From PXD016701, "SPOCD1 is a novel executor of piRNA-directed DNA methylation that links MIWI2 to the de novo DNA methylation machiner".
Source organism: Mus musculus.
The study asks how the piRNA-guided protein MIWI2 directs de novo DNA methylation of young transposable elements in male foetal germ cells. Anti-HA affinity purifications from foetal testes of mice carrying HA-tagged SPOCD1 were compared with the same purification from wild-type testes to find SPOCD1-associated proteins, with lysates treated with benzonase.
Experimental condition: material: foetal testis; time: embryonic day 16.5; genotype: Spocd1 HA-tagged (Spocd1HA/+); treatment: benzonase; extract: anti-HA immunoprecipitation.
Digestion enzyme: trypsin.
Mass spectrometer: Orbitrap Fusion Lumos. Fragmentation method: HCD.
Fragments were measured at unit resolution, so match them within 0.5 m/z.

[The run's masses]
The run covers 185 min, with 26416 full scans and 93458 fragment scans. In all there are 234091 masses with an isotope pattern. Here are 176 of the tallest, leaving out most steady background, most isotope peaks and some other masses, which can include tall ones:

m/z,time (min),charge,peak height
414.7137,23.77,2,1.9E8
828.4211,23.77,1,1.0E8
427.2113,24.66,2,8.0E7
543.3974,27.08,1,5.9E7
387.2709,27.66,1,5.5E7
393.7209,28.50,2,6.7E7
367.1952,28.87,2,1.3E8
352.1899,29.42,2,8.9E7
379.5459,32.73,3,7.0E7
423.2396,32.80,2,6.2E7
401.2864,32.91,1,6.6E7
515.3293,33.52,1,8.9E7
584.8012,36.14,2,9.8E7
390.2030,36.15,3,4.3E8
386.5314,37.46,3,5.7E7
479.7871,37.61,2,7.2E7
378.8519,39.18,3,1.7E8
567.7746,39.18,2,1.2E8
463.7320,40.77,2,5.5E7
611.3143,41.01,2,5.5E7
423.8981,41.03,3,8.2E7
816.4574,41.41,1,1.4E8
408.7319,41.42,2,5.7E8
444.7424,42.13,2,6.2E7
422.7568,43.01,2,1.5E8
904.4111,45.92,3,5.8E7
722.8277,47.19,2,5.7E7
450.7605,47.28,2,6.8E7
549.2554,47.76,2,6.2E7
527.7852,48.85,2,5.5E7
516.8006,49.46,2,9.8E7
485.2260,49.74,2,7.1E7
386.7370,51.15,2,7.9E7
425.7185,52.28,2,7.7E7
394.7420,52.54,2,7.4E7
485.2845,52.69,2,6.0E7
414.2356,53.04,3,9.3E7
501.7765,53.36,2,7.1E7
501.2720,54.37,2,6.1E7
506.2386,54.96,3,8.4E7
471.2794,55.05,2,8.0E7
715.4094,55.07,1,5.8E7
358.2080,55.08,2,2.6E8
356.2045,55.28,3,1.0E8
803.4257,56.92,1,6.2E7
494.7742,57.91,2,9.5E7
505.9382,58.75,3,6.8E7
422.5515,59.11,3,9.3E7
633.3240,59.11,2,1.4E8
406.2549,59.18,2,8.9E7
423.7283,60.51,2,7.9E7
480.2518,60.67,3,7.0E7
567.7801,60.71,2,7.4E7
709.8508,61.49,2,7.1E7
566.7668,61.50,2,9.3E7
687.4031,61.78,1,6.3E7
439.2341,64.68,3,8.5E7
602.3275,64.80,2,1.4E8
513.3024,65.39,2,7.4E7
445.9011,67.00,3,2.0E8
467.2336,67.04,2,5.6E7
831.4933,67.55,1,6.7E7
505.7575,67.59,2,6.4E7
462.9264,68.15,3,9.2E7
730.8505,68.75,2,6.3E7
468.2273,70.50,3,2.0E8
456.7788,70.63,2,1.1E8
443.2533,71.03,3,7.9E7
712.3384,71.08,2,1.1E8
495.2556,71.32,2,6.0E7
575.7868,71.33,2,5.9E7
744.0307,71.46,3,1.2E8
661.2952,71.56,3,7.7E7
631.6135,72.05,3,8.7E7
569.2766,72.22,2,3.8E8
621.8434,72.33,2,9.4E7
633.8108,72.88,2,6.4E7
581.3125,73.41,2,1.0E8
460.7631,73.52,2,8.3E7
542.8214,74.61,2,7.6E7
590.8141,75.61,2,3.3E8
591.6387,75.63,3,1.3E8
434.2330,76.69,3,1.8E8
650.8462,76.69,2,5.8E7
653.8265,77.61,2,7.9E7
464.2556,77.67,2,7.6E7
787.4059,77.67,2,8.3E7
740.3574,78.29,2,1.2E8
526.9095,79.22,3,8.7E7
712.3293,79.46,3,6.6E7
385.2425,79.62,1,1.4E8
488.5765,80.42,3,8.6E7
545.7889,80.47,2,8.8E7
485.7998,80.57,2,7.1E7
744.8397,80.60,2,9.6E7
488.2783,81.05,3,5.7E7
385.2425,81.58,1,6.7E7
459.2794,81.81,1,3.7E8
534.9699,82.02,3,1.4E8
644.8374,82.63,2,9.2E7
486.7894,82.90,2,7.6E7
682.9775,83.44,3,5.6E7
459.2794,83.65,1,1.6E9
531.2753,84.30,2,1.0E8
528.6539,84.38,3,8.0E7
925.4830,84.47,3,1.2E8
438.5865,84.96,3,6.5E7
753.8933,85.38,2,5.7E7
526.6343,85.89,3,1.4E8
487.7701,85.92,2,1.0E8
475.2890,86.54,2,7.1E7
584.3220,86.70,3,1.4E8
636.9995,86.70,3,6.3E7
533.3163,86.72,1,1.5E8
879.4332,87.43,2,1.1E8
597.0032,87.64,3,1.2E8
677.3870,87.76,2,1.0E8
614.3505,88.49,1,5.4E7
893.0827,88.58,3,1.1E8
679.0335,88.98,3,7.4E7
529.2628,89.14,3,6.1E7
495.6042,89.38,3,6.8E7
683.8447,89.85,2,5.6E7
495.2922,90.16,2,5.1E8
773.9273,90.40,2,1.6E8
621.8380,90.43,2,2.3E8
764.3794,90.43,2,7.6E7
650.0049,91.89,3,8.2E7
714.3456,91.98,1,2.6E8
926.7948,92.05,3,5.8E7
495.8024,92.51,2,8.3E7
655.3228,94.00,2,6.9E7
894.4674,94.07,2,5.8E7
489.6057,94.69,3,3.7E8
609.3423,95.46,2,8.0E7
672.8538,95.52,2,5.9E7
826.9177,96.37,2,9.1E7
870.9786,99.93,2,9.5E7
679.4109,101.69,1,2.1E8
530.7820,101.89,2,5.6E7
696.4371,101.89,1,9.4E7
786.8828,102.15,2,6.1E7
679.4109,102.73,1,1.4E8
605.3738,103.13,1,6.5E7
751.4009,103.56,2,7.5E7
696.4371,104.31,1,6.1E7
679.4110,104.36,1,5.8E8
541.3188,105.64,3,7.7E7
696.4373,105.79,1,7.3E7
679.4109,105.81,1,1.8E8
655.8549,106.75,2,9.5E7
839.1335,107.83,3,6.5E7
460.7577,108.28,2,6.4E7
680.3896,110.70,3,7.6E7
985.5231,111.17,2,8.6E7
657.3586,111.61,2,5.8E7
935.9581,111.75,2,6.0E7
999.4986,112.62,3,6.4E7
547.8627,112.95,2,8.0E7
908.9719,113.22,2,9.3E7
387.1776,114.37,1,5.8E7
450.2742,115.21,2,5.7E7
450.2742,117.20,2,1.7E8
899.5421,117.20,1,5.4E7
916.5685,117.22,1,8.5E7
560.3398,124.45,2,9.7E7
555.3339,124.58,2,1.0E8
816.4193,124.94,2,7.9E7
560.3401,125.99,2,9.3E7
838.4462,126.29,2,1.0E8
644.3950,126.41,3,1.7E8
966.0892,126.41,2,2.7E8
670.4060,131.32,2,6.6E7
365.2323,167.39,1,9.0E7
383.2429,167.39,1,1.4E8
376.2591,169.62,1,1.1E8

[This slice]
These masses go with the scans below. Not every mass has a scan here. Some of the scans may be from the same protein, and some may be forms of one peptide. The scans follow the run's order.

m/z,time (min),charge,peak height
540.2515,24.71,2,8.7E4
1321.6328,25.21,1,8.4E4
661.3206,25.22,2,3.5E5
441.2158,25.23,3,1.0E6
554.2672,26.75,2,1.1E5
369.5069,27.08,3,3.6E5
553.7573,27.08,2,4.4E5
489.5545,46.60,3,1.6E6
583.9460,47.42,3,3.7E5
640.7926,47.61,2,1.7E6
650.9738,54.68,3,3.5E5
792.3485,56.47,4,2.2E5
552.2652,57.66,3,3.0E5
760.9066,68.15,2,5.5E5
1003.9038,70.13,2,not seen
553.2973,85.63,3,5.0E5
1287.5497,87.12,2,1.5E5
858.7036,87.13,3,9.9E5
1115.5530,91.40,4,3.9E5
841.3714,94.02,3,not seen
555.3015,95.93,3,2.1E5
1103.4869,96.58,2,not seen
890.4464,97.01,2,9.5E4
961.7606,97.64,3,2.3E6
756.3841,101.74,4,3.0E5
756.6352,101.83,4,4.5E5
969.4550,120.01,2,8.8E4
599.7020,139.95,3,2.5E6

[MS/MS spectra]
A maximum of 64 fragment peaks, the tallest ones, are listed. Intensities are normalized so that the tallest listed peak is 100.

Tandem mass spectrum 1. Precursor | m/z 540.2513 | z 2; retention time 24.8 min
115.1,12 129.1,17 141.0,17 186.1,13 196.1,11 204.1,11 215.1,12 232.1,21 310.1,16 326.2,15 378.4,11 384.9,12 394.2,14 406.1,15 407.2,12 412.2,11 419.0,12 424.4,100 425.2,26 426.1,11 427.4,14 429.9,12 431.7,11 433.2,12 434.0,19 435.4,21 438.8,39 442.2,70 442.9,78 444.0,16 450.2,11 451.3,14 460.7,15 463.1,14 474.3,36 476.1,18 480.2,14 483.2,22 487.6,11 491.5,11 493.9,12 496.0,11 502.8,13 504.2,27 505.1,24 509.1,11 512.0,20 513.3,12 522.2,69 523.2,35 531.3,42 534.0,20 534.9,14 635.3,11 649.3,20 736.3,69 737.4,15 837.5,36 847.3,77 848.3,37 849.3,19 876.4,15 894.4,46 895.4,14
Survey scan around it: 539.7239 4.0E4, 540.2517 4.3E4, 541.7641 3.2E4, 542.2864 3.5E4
Peptide call: GGAGTSQDGTTK - 99%
Annotation: y7 (736.3) | y9 (894.4) | prec-H2O++ (531.3) | y8 (837.5) | y5-NH3 (504.2) | y10++ (483.2) | y11++ (512.0) | y6 (649.3) | y1-H2O (129.1) | b5-H2O (326.2) | y4 (406.1) | y9-H2O (876.4) | y7 13C (737.4) | y9 13C (895.4) | b3 (186.1) | a4 (215.1) | b2 (115.1)

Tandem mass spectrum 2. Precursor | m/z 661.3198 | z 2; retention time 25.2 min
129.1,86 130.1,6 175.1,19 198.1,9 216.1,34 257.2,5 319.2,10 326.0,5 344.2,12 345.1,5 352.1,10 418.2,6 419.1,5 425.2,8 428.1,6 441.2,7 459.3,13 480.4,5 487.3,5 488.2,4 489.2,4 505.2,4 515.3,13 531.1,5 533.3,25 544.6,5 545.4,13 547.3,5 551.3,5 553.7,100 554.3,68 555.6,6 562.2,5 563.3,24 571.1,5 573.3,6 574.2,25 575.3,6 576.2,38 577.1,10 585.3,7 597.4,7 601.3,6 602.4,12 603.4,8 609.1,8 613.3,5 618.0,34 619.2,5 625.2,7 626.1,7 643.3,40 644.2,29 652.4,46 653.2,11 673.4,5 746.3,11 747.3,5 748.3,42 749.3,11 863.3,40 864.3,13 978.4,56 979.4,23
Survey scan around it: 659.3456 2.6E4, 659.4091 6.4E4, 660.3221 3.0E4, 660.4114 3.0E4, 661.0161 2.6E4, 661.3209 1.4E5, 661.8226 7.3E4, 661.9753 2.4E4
Peptide call: SKKDDGDSAVGSR - 99%
Annotation: y11++ (553.7) | y10 (978.4) | prec-H2O++ (652.4) | y8 (748.3) | y9 (863.3) | y6 (576.2) | b2 (216.1) | y12++ (618.0) | b5 (574.2) | y10 13C (979.4) | y1 (175.1) | y9 13C (864.3) | b4 (459.3) | b3 (344.2) | b7 (746.3) | y8 13C (749.3) | y6 13C (577.1) | y3 (319.2) | b2-H2O (198.1) | b4-H2O (441.2) | y4 (418.2) | b5 13C (575.3) | b7 13C (747.3) | b6-H2O (613.3) | y5 (489.2)

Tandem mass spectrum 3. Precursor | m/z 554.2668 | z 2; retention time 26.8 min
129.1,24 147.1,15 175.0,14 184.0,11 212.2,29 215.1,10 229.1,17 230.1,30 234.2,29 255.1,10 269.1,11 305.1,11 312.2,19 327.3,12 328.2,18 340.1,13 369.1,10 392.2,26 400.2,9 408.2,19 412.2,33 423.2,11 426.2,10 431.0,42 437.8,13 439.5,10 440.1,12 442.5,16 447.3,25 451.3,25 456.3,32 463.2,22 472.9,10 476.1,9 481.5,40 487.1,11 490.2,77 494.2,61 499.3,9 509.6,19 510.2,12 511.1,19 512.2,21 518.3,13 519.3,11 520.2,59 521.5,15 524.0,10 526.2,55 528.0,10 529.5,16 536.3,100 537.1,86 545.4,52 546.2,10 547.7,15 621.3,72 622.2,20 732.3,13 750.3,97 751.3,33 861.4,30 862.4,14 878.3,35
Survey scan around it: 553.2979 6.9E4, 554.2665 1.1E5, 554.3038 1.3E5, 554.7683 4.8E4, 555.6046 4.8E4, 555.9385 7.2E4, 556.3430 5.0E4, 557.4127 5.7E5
Peptide call: AGTQETGASASK - 99%
Annotation: y8 (750.3) | y10++ (490.2) | y7 (621.3) | y6 (520.2) | prec-H2O++ (545.4) | y9 (878.3) | y8 13C (751.3) | b3 (230.1) | y2 (234.2) | y4 (392.2) | b2 (129.1) | y5 (463.2) | y7 13C (622.2) | y1 (147.1) | b4-H2O (340.1) | y8-H2O (732.3) | b5 (487.1) | y3 (305.1)

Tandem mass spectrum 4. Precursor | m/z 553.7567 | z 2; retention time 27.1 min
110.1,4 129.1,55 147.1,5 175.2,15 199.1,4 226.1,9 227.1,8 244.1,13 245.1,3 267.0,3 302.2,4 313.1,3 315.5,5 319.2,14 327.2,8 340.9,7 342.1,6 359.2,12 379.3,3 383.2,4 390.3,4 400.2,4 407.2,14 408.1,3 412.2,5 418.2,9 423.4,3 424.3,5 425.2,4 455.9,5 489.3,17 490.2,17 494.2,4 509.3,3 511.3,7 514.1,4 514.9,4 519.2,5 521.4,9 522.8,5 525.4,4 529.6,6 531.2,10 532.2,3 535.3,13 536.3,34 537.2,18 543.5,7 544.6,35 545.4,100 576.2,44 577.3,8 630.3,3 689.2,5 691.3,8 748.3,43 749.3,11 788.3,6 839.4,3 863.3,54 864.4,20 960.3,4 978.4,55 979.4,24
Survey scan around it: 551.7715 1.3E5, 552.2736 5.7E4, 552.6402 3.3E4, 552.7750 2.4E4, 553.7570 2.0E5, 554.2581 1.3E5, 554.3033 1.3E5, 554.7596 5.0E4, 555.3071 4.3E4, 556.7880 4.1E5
Against scan 2, this peptide measures about 215.13 Da lighter. The peaks in common include scan 2's y1, y3, y4, y5, y6, y8, y9 and y10. Moved by the same mass: that scan's b4 to 244.1 (b2 here), b5 to 359.2 (b3 here), b7 to 531.2 (b5 here).
Peptide call: KDDGDSAVGSR - 99%
Annotation: y10 (978.4) | y9 (863.3) | y6 (576.2) | y8 (748.3) | prec-H2O++ (544.6) | y10 13C (979.4) | y9 13C (864.4) | y10++ (490.2) | y5 (489.3) | y1 (175.2) | y3 (319.2) | b2 (244.1) | b3 (359.2) | y8 13C (749.3) | b5 (531.2) | b2-H2O (226.1) | y4 (418.2) | y7 (691.3) | y6 13C (577.3) | b8 (788.3) | b7 (689.2) | b5-NH3 (514.1) | y4-H2O (400.2) | y10-H2O (960.3) | y3-NH3 (302.2) | b5 13C (532.2)

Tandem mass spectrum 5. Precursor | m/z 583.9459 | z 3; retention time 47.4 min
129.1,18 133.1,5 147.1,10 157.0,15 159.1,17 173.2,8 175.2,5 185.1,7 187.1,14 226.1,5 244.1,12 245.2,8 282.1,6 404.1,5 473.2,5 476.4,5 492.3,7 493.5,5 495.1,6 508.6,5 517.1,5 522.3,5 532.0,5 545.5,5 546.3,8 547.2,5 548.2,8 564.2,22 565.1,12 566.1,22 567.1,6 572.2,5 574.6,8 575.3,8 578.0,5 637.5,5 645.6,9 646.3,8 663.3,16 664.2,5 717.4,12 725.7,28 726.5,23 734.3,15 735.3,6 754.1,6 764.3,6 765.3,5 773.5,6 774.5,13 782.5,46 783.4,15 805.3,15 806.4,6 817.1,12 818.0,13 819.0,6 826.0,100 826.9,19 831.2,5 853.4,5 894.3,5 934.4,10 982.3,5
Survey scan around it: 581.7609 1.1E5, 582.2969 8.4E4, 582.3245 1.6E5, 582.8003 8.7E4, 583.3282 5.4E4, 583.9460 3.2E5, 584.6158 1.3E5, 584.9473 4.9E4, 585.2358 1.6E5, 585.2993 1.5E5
Peptide call: VSLC(cam)NNKEAAVC(cam)QEK - 99%
Annotation: y14++ (826.0) | y13++ (782.5) | y12++ (725.7) | y4 (564.2) | y1-H2O (129.1) | a2 (159.1) | y5 (663.3) | y7 (805.3) | y6 (734.3) | b2 (187.1) | y14-H2O++ (817.1) | y1 (147.1) | y8 (934.4) | y11++ (645.6) | y7 13C (806.4) | b3-H2O (282.1) | y6 13C (735.3) | b8++ (473.2) | y3 (404.1) | y9++ (532.0) | y5 13C (664.2)

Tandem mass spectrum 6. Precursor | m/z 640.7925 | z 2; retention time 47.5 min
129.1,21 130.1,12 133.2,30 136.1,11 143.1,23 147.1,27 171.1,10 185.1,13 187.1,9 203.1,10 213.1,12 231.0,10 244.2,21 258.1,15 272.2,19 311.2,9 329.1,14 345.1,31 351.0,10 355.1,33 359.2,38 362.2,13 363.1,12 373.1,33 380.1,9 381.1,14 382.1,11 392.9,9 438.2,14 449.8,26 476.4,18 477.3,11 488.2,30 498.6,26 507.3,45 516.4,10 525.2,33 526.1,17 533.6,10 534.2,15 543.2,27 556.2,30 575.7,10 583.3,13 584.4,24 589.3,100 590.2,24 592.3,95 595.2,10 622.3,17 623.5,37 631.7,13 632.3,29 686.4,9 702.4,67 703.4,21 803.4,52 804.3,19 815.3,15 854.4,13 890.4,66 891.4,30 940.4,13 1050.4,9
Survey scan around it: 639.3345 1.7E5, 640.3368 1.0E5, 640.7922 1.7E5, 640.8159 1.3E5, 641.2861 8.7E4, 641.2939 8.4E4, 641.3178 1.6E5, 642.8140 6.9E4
Peptide call: ETC(cam)STLTESPR - 99%
Annotation: y5 (589.3) | y6 (702.4) | y8 (890.4) | y7 (803.4) | y3 (359.2) | b3-H2O (373.1) | y4 (488.2) | y8 13C (891.4) | y5 13C (590.2) | y6 13C (703.4) | y2 (272.2) | y7 13C (804.3) | prec-H2O++ (631.7) | b2-H2O (213.1) | a2 (203.1) | b2 (231.0) | y9 (1050.4)

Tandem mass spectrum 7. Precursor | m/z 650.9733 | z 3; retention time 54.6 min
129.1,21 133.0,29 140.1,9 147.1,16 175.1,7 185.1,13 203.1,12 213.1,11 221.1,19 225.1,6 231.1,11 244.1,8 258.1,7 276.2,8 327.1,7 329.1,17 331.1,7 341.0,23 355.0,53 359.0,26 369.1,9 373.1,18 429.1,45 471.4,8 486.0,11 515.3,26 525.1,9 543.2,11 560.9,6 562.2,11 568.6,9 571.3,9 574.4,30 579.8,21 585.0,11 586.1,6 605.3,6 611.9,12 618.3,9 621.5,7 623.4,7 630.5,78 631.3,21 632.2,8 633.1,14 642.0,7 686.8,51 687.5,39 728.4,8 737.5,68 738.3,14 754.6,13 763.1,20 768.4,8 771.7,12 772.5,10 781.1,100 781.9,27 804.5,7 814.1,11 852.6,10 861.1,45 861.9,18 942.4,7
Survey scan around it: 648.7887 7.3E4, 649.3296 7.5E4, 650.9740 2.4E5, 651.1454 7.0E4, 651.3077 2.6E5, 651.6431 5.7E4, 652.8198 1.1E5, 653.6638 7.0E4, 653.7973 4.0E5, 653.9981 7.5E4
Peptide call: ETC(cam)STLTESPRN(deam)GLQEK - 95%
Annotation: y14++ (781.1) | y11++ (630.5) | y13++ (737.5) | y12++ (686.8) | y15++ (861.1) | y5 or y15+++ (574.4) | y9++ (515.3) | y1-H2O (129.1) | y10++ (579.8) | b3-H2O (373.1) | y1 (147.1) | a2 (203.1) | b2 (231.1) | b2-H2O (213.1) | y2 (276.2) | y13-H2O++ (728.4) | y8 (942.4) | y2-H2O (258.1) | y11-H2O++ (621.5)

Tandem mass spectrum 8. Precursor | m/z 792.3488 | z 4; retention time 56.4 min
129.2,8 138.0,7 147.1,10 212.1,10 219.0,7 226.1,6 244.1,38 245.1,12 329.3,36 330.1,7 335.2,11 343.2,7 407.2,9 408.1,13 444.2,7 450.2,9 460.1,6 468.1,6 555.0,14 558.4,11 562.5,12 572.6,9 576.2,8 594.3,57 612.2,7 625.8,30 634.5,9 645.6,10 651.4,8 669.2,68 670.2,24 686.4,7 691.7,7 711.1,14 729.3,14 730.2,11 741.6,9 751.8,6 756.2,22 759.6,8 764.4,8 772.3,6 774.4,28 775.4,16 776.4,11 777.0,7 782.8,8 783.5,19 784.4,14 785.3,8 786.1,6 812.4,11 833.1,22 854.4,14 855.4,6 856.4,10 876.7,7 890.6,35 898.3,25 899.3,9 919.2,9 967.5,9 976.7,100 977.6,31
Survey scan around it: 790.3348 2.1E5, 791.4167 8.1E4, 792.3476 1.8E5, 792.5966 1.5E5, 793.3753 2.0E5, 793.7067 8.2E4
Peptide call: SGR(me2)GGSGVQSSRFEEDDGDVAM(ox)NDPQDGPR - 50%; else SGRGGSGVQSSR(me2)FEEDDGDVAM(ox)NDPQDGPR - 30%
Annotation, assuming the first: b19++ (976.7) | y6 (669.2) | b17+++ (594.3) | y3 or b3 (329.3) | b17++ (890.6) | y8 (898.3) | y6 13C (670.2) | b16++ (833.1) | y20+++ (756.2) | b14++ (711.1) | y8 13C (899.3) | b18++ (919.2) | b19-H2O++ (967.5) | b8 (686.4) | y4 (444.2)

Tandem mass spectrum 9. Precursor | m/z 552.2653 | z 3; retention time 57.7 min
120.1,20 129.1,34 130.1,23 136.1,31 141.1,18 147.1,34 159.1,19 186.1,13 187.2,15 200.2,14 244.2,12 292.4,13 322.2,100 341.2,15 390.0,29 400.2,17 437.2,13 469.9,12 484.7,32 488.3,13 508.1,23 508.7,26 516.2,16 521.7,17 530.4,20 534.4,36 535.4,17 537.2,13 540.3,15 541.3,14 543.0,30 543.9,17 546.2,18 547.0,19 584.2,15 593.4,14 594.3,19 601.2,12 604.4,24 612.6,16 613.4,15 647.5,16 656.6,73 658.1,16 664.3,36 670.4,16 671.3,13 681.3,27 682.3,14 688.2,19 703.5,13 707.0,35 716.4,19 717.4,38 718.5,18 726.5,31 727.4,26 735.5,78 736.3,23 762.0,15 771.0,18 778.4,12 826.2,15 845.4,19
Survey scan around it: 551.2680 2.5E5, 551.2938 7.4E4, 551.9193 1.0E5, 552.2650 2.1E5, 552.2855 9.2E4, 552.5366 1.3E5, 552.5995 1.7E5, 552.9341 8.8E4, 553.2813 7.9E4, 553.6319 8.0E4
Peptide call: GGAGTSQDGTTKNWFK - 99%
Annotation: y13++ (735.5) | y11++ (656.6) | y12++ (707.0) | y1-H2O (129.1) | y1 (147.1) | b14++ (681.3) | immonium F (120.1) | immonium W (159.1) | y4 (594.3) | y14++ (771.0) | b3 (186.1)

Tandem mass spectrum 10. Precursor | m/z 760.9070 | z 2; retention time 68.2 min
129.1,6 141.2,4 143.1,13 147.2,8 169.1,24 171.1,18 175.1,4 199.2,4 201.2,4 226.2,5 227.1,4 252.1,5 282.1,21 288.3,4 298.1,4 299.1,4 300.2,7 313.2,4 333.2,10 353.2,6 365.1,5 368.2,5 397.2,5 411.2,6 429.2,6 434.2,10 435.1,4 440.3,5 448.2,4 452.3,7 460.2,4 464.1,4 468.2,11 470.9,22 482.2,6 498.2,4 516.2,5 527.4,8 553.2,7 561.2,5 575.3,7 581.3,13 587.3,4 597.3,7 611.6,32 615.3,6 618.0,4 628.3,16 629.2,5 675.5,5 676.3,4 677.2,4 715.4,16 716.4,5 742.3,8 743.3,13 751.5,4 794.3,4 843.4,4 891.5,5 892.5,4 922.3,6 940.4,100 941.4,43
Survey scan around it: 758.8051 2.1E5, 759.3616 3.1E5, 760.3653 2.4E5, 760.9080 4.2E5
Peptide call: AVEPALPQSPAGGAGAK - 99%
Annotation: y11 (940.4) | y11 13C (941.4) | y14++ (611.6) | y11++ (470.9) | b3-H2O (282.1) | b2 (171.1) | y8 (628.3) | y9 (715.4) | b6 (581.3) | a2 (143.1) | b5 (468.2) | y1 (147.2) | b3 (300.2) | a6 (553.2) | y1-H2O (129.1) | y11-H2O (922.3) | a5 (440.3) | y8 13C (629.2) | y9 13C (716.4) | b4 (397.2) | y2-NH3 (201.2) | y10 (843.4) | y6 (460.2)

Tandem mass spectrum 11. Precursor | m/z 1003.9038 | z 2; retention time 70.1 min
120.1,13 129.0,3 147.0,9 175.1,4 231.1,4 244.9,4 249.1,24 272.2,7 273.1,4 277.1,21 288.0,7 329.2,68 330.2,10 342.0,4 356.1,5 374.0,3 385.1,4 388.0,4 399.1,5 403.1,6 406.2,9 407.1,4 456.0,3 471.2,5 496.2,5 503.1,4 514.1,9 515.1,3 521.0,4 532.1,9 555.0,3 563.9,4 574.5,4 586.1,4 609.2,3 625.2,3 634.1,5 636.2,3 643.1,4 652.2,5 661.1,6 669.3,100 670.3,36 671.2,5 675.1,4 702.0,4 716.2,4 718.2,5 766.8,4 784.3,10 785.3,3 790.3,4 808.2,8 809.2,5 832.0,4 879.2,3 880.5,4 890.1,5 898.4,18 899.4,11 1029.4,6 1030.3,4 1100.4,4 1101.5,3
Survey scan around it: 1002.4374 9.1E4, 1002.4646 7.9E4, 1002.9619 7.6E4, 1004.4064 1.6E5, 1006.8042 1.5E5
Peptide call: FEEDDGDVAMNDPQDGPR - 99%
Annotation: y6 (669.3) | y3 (329.2) | y6 13C (670.3) | a2 (249.1) | b2 (277.1) | y8 (898.4) | y8 13C (899.4) | y7 (784.3) | b3 (406.2) | b7 (808.2) | y2 (272.2) | y9 (1029.4) | y6-NH3 (652.2) | b7 13C (809.2) | y1 (175.1) | b7-H2O (790.3) | y10 (1100.4) | b3-H2O (388.0) | y9 13C (1030.3) | b4-H2O (503.1) | b6-H2O (675.1) | b3 13C (407.1) | b5 (636.2) | y7 13C (785.3) | y10 13C (1101.5)

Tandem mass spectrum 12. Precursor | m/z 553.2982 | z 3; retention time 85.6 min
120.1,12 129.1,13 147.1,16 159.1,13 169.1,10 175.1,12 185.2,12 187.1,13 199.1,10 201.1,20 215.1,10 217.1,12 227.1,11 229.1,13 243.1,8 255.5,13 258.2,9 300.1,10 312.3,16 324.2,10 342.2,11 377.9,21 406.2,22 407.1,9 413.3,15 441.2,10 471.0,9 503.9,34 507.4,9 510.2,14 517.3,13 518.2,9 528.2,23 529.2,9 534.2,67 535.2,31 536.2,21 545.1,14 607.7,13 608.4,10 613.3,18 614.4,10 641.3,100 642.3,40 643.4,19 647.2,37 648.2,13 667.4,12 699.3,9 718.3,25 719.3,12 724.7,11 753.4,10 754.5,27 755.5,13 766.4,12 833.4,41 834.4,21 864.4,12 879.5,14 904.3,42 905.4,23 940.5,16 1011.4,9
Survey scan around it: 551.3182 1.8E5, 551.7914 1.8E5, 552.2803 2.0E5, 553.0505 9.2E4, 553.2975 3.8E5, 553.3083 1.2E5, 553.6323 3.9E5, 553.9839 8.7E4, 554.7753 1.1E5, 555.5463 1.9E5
Peptide call: RANVSIIADAIQC(cam)AR - 99%
Annotation: b6 (641.3) | y4 (534.2) | y8 (904.3) | y7 (833.4) | b6 13C (642.3) | y5 (647.2) | y4 13C (535.2) | b7 (754.5) | y6 (718.3) | b5 (528.2) | y8 13C (905.4) | y3 (406.2) | y7 13C (834.4) | b7++ (377.9) | a6 (613.3) | b9 (940.5) | b8++ (413.3) | b5-H2O (510.2) | y2-NH3 (229.1) | b7 13C (755.5) | a1 (129.1) | y5 13C (648.2) | y1 (175.1) | y6 13C (719.3) | b3 (342.2) | b4 (441.2) | b10 (1011.4) | b9++ (471.0) | b5 13C (529.2)

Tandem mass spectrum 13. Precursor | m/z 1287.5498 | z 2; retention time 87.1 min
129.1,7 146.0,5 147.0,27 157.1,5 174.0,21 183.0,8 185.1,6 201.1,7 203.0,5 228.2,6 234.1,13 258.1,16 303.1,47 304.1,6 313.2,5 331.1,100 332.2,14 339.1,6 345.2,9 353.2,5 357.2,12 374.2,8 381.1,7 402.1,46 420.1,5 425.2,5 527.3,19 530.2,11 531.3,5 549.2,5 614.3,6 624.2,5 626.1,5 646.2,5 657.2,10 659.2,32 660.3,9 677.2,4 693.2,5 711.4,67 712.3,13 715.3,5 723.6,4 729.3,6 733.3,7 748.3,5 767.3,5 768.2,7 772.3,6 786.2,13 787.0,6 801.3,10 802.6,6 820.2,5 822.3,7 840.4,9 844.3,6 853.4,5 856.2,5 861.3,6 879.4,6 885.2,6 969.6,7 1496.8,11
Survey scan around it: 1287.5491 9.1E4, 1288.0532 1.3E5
Peptide call: (ac)-MEVQESGC(cam)DPSESGAQEPSPVPSK - 99%
Annotation: y3 (331.1) | y7 (711.4) | b2 (303.1) | b3 (402.1) | b5 (659.2) | y1 (147.0) | b1 (174.0) | y5 (527.3) | y2 (234.1) | b7-NH3 (786.2) | y7 13C (712.3) | b4 (530.2) | y15 (1496.8) | y13++ (657.2) | y8 (840.4) | b5 13C (660.3) | a3 (374.2) | y8-H2O (822.3) | y1-H2O (129.1) | b7-NH3 13C (787.0) | b6-NH3 (729.3) | y6 (614.3) | y3-H2O (313.2) | b4 13C (531.3) | a1 (146.0)

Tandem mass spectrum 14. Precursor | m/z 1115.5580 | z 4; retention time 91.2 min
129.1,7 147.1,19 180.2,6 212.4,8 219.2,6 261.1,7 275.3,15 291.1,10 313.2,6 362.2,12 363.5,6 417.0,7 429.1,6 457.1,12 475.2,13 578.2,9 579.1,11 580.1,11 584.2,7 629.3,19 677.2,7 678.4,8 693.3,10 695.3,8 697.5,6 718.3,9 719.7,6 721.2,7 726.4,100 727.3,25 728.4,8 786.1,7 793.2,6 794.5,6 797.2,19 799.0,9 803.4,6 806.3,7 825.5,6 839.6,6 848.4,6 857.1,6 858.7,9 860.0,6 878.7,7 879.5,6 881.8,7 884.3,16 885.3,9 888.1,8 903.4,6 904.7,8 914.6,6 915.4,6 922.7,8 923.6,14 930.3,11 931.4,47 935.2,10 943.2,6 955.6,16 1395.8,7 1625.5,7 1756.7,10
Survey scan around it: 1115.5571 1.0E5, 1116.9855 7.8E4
Peptide call: no confident match

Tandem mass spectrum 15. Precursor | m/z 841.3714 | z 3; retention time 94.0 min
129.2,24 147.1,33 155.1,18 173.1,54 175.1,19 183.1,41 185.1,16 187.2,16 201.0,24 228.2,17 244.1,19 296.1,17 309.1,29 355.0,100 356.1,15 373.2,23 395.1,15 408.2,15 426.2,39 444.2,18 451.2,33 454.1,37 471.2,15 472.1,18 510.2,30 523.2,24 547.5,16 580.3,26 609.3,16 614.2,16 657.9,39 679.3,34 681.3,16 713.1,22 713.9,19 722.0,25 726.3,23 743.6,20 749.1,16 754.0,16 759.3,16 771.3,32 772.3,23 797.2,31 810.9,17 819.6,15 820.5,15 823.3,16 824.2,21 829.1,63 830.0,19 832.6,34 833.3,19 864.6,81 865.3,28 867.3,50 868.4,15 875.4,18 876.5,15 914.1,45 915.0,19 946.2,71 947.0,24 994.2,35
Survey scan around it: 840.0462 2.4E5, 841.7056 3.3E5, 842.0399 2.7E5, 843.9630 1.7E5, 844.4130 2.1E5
Peptide call: EAGDVC(cam)YADVQKDGM(ox)GMVEYLR - 95%
Annotation: b4-H2O (355.0) | y15++ (864.6) | y16++ (946.2) | y14++ (829.1) | a2 (173.1) | y7 (867.3) | b2-H2O (183.1) | y11++ (657.9) | b5-H2O (454.1) | y5 (679.3) | y3 (451.2) | y13++ (771.3) | y4 (580.3) | y12++ (722.0) | b2 (201.0) | b4 (373.2) | b13++ (726.3) | y1 (175.1) | b5 (472.1) | b6-H2O (614.2) | y7 13C (868.4) | b4-H2O 13C (356.1)

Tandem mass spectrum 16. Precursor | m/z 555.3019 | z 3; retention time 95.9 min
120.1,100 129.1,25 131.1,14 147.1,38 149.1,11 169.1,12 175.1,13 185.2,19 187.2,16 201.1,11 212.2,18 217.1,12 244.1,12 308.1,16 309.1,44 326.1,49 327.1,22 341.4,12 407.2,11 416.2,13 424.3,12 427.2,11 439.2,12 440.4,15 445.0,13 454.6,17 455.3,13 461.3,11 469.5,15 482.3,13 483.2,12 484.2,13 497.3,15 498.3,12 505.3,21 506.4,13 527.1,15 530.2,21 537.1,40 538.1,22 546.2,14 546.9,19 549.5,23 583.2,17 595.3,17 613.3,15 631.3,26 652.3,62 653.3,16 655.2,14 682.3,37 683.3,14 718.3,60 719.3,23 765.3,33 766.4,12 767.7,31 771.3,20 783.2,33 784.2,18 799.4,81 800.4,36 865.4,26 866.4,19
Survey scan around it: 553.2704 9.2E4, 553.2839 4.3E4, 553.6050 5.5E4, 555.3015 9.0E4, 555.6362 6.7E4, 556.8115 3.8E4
Peptide call: RPEVLGFFSTNLQR - 99%
Annotation: immonium F (120.1) | b7 (799.4) | b6 (652.3) | y6 (718.3) | b7 13C (800.4) | y5 (631.3) | y7 (865.4) | a1 (129.1) | prec-H2O+++ (549.5) | y6 13C (719.3) | y4 (530.2) | b5 (595.3) | b6 13C (653.3) | y5-H2O (613.3) | y1 (175.1) | y3 (416.2) | b4 (482.3)

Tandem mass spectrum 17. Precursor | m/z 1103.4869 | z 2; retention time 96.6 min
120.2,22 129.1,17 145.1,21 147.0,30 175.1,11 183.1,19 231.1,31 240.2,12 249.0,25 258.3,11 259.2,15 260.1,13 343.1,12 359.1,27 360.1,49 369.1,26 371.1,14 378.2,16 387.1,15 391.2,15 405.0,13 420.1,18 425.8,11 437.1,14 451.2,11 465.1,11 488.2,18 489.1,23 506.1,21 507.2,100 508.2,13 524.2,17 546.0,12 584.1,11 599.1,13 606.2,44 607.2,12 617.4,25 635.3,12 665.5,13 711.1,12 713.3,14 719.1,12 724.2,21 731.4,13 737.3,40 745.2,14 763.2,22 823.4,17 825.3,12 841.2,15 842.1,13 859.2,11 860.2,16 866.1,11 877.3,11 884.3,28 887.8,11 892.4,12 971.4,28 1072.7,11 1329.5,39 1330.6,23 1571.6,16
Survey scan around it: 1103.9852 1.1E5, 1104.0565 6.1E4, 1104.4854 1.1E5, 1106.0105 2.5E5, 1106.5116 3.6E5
Peptide call: FTEEQGANPC(cam)TSFMVSC(cam)LK - 99%
Annotation: y4 or b4 (507.2) | b3-H2O (360.1) | y5 (606.2) | y6 (737.3) | y11 (1329.5) | b2-H2O (231.1) | y1 (147.0) | y8 (971.4) | y7 (884.3) | b2 (249.0) | y11 13C (1330.6) | b4-H2O (489.1) | b7 (763.2) | y3 (420.1) | y1-H2O (129.1) | b3 (378.2) | b8-NH3 (860.2) | y14 (1571.6) | b7-H2O (745.2) | y11++ (665.5) | y2 (260.1) | b5 (635.3) | b8 (877.3) | b8-H2O (859.2)

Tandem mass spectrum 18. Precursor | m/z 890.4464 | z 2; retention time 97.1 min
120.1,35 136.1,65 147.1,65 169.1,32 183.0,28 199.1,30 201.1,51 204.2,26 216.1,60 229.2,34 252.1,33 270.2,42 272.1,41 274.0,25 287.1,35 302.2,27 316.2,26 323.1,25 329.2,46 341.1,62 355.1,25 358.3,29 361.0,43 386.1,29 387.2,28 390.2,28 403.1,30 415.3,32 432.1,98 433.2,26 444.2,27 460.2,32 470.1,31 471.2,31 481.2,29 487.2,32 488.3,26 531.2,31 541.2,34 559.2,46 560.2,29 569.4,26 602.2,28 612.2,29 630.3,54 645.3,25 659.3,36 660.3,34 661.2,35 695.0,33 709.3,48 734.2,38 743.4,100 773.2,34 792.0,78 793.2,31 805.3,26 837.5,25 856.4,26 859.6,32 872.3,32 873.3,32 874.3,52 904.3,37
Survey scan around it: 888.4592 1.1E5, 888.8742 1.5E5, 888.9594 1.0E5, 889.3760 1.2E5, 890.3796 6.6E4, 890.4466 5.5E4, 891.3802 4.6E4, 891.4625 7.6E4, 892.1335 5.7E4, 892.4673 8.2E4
Peptide call: APTAFAAIYSQGGIPC(cam)R - 99%
Annotation: b8 (743.4) | y3 (432.1) | immonium Y (136.1) | b4 (341.1) | b7 (630.3) | y8 (874.3) | b6 (559.2) | b3 (270.2) | y6 (659.3) | immonium F (120.1) | b6-H2O (541.2) | b3-H2O (252.1) | b2 (169.1) | b7-H2O (612.2) | y5 or a7 (602.2) | y8-H2O (856.4) | y3 13C (433.2) | b4-H2O (323.1)

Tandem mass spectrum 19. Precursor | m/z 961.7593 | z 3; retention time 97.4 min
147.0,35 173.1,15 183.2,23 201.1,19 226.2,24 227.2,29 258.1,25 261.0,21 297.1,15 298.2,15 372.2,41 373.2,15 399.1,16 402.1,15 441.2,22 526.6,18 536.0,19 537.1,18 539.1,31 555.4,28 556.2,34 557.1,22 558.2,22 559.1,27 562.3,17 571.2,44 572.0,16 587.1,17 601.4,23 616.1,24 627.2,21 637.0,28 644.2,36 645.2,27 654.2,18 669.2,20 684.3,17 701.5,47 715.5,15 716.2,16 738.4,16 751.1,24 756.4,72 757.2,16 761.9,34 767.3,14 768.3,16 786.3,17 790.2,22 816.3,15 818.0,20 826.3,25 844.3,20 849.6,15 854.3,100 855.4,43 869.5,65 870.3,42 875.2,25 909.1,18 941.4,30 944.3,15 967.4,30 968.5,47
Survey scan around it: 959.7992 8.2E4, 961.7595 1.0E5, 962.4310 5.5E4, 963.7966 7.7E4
Peptide call: none found

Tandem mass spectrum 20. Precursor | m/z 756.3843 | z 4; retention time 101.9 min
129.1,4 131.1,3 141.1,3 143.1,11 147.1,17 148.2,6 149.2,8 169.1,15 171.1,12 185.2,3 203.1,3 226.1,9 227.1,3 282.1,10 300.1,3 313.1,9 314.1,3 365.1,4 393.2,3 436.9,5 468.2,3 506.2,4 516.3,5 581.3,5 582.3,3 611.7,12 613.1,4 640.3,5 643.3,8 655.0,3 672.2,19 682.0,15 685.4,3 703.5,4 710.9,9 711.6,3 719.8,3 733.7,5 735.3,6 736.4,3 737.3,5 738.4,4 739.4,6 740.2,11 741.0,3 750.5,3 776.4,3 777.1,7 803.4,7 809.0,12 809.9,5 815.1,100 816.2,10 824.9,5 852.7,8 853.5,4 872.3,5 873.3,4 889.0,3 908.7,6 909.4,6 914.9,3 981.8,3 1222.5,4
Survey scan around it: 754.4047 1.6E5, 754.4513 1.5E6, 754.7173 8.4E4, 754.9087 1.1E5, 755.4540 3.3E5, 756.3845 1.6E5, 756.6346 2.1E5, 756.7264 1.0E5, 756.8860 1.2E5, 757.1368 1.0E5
Against scan 10, this peptide measures about 1501.71 Da heavier. The peaks in common include scan 10's b2, b3, b5 and b6.
Peptide call: AVEPALPQSPAGGAGAKDWTFVHNDIFAR - 99%
Annotation: y23+++ (815.1) | b2 (171.1) | y23-H2O+++ or b18++ (809.0) | y21+++ (740.2) | a2 (143.1) | b3-H2O (282.1) | y20+++ (710.9) | y24+++ (852.7) | y6 (735.3) | y13++ (824.9) | y7 (872.3) | b6 (581.3) | y4 (506.2) | y7 13C (873.3) | y3 (393.2) | b3 (300.1) | y18++ (981.8) | y15++ (889.0) | y6 13C (736.4) | b5 (468.2)

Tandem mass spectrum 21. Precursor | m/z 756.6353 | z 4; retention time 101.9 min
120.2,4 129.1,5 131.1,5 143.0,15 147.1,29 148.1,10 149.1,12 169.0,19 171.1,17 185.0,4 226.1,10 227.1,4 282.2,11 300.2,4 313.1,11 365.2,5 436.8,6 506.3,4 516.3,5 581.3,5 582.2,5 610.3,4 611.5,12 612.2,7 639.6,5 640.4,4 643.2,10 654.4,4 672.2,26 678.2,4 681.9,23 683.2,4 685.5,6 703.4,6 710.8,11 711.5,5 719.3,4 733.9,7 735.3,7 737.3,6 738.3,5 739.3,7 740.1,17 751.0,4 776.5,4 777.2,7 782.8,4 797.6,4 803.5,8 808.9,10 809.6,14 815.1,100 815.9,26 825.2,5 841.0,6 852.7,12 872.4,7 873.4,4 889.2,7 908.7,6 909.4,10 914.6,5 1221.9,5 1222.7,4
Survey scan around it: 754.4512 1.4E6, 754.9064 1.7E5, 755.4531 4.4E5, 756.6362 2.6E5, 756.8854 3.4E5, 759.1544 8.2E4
Peptide call: AVEPALPQSPAGGAGAKDWTFVHNDIFAR isolated at M+1 - 99%
Annotation: y23+++ (815.1) | y21+++ (740.1) | b2 (171.1) | a2 (143.0) | b18++ (809.6) | y24+++ (852.7) | y20+++ (710.8) | b3-H2O (282.2) | b15-H2O++ (643.2) | y7 (872.4) | y15++ (889.2) | y6 (735.3) | y7++ (436.8) | y11++ (703.4) | y23++ (1221.9) | b6 (581.3) | b3 (300.2) | y7 13C (873.4) | immonium F (120.2) | y4 (506.3) | y10++ (610.3)

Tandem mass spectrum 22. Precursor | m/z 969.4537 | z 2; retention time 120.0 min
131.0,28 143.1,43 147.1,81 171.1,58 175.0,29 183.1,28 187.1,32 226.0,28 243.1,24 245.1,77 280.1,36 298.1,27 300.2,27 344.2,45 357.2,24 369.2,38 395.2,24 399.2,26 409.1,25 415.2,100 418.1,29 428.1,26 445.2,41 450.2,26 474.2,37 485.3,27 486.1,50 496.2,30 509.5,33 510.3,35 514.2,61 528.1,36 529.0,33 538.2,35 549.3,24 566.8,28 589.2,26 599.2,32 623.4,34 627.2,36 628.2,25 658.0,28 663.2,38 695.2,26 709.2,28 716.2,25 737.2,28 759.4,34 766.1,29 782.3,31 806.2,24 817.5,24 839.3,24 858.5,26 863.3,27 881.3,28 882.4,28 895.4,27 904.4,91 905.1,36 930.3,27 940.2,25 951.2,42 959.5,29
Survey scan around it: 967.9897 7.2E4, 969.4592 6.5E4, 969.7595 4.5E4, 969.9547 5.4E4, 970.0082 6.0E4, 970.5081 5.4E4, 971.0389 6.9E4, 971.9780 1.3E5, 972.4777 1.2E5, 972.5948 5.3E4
Peptide call: AVEDVLETLSDIDEM(ox)SR - 99%
Annotation: b4 (415.2) | b5 (514.2) | b2 (171.1) | a2 (143.1) | b6 (627.2) | y4 (538.2) | b5-H2O (496.2) | y1 (175.0) | y7 (881.3) | y7-H2O (863.3) | b3 (300.2) | y3 (409.1) | b8-H2O (839.3)

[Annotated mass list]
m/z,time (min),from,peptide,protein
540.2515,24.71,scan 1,GGAGTSQDGTTK,Nxf1
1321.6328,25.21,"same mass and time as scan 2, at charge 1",SKKDDGDSAVGSR,Edc4
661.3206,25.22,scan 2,SKKDDGDSAVGSR,Edc4
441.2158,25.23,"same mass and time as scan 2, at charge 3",SKKDDGDSAVGSR,Edc4
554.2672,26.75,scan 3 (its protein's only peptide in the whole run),AGTQETGASASK,Spats2l (rests on one peptide)
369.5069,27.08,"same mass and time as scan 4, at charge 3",KDDGDSAVGSR,Edc4
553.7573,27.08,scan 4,KDDGDSAVGSR,Edc4
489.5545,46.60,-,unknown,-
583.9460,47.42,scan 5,VSLC(cam)NNKEAAVC(cam)QEK,Igf2r
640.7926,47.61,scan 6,ETC(cam)STLTESPR,Edc4
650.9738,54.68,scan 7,ETC(cam)STLTESPRN(deam)GLQEK,Edc4
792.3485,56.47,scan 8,SGR(me2)GGSGVQSSRFEEDDGDVAM(ox)NDPQDGPR (uncertain),"Nxf1, if the peptide is right"
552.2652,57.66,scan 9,GGAGTSQDGTTKNWFK,Nxf1
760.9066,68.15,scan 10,AVEPALPQSPAGGAGAK,Slx9
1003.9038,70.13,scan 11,FEEDDGDVAMNDPQDGPR,Nxf1
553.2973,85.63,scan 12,RANVSIIADAIQC(cam)AR,Mageb6b2
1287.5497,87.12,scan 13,(ac)-MEVQESGC(cam)DPSESGAQEPSPVPSK,Rfc2
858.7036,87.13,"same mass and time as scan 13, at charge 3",(ac)-MEVQESGC(cam)DPSESGAQEPSPVPSK,Rfc2
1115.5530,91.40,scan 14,unknown,-
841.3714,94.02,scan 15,EAGDVC(cam)YADVQKDGM(ox)GMVEYLR,Srsf9
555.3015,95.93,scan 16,RPEVLGFFSTNLQR,Ints1
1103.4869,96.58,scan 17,FTEEQGANPC(cam)TSFMVSC(cam)LK,Gemin4
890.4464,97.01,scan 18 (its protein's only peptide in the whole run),APTAFAAIYSQGGIPC(cam)R,Pacrgl (rests on one peptide)
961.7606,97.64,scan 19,unknown,-
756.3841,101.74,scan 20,AVEPALPQSPAGGAGAKDWTFVHNDIFAR,Slx9
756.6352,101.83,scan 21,AVEPALPQSPAGGAGAKDWTFVHNDIFAR isolated at M+1,Slx9
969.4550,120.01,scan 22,AVEDVLETLSDIDEM(ox)SR,Ints1
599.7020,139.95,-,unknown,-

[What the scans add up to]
- Scans 1, 9 and 11: 3 peptides of Nuclear RNA export factor 1 (Nxf1, Q99JX7). These scans cover residues 51-68 and 105-120 of its 618 residues. Scan 8 may belong here too.
- Scans 2, 4, 6 and 7: 4 peptides of Enhancer of mRNA-decapping protein 4 (Edc4, Q3UJB9). These scans cover residues 841-857 and 930-942 of its 1406 residues.
- Scans 10, 20 and 21: 2 peptides of Ribosome biogenesis protein SLX9 homolog (Slx9, P58468). These scans cover residues 30-58 of its 219 residues.
- Scans 16 and 22: 2 peptides of Integrator complex subunit 1 (Ints1, Q6P4S8). These scans cover residues 2064-2080 and 2082-2095 of its 2195 residues.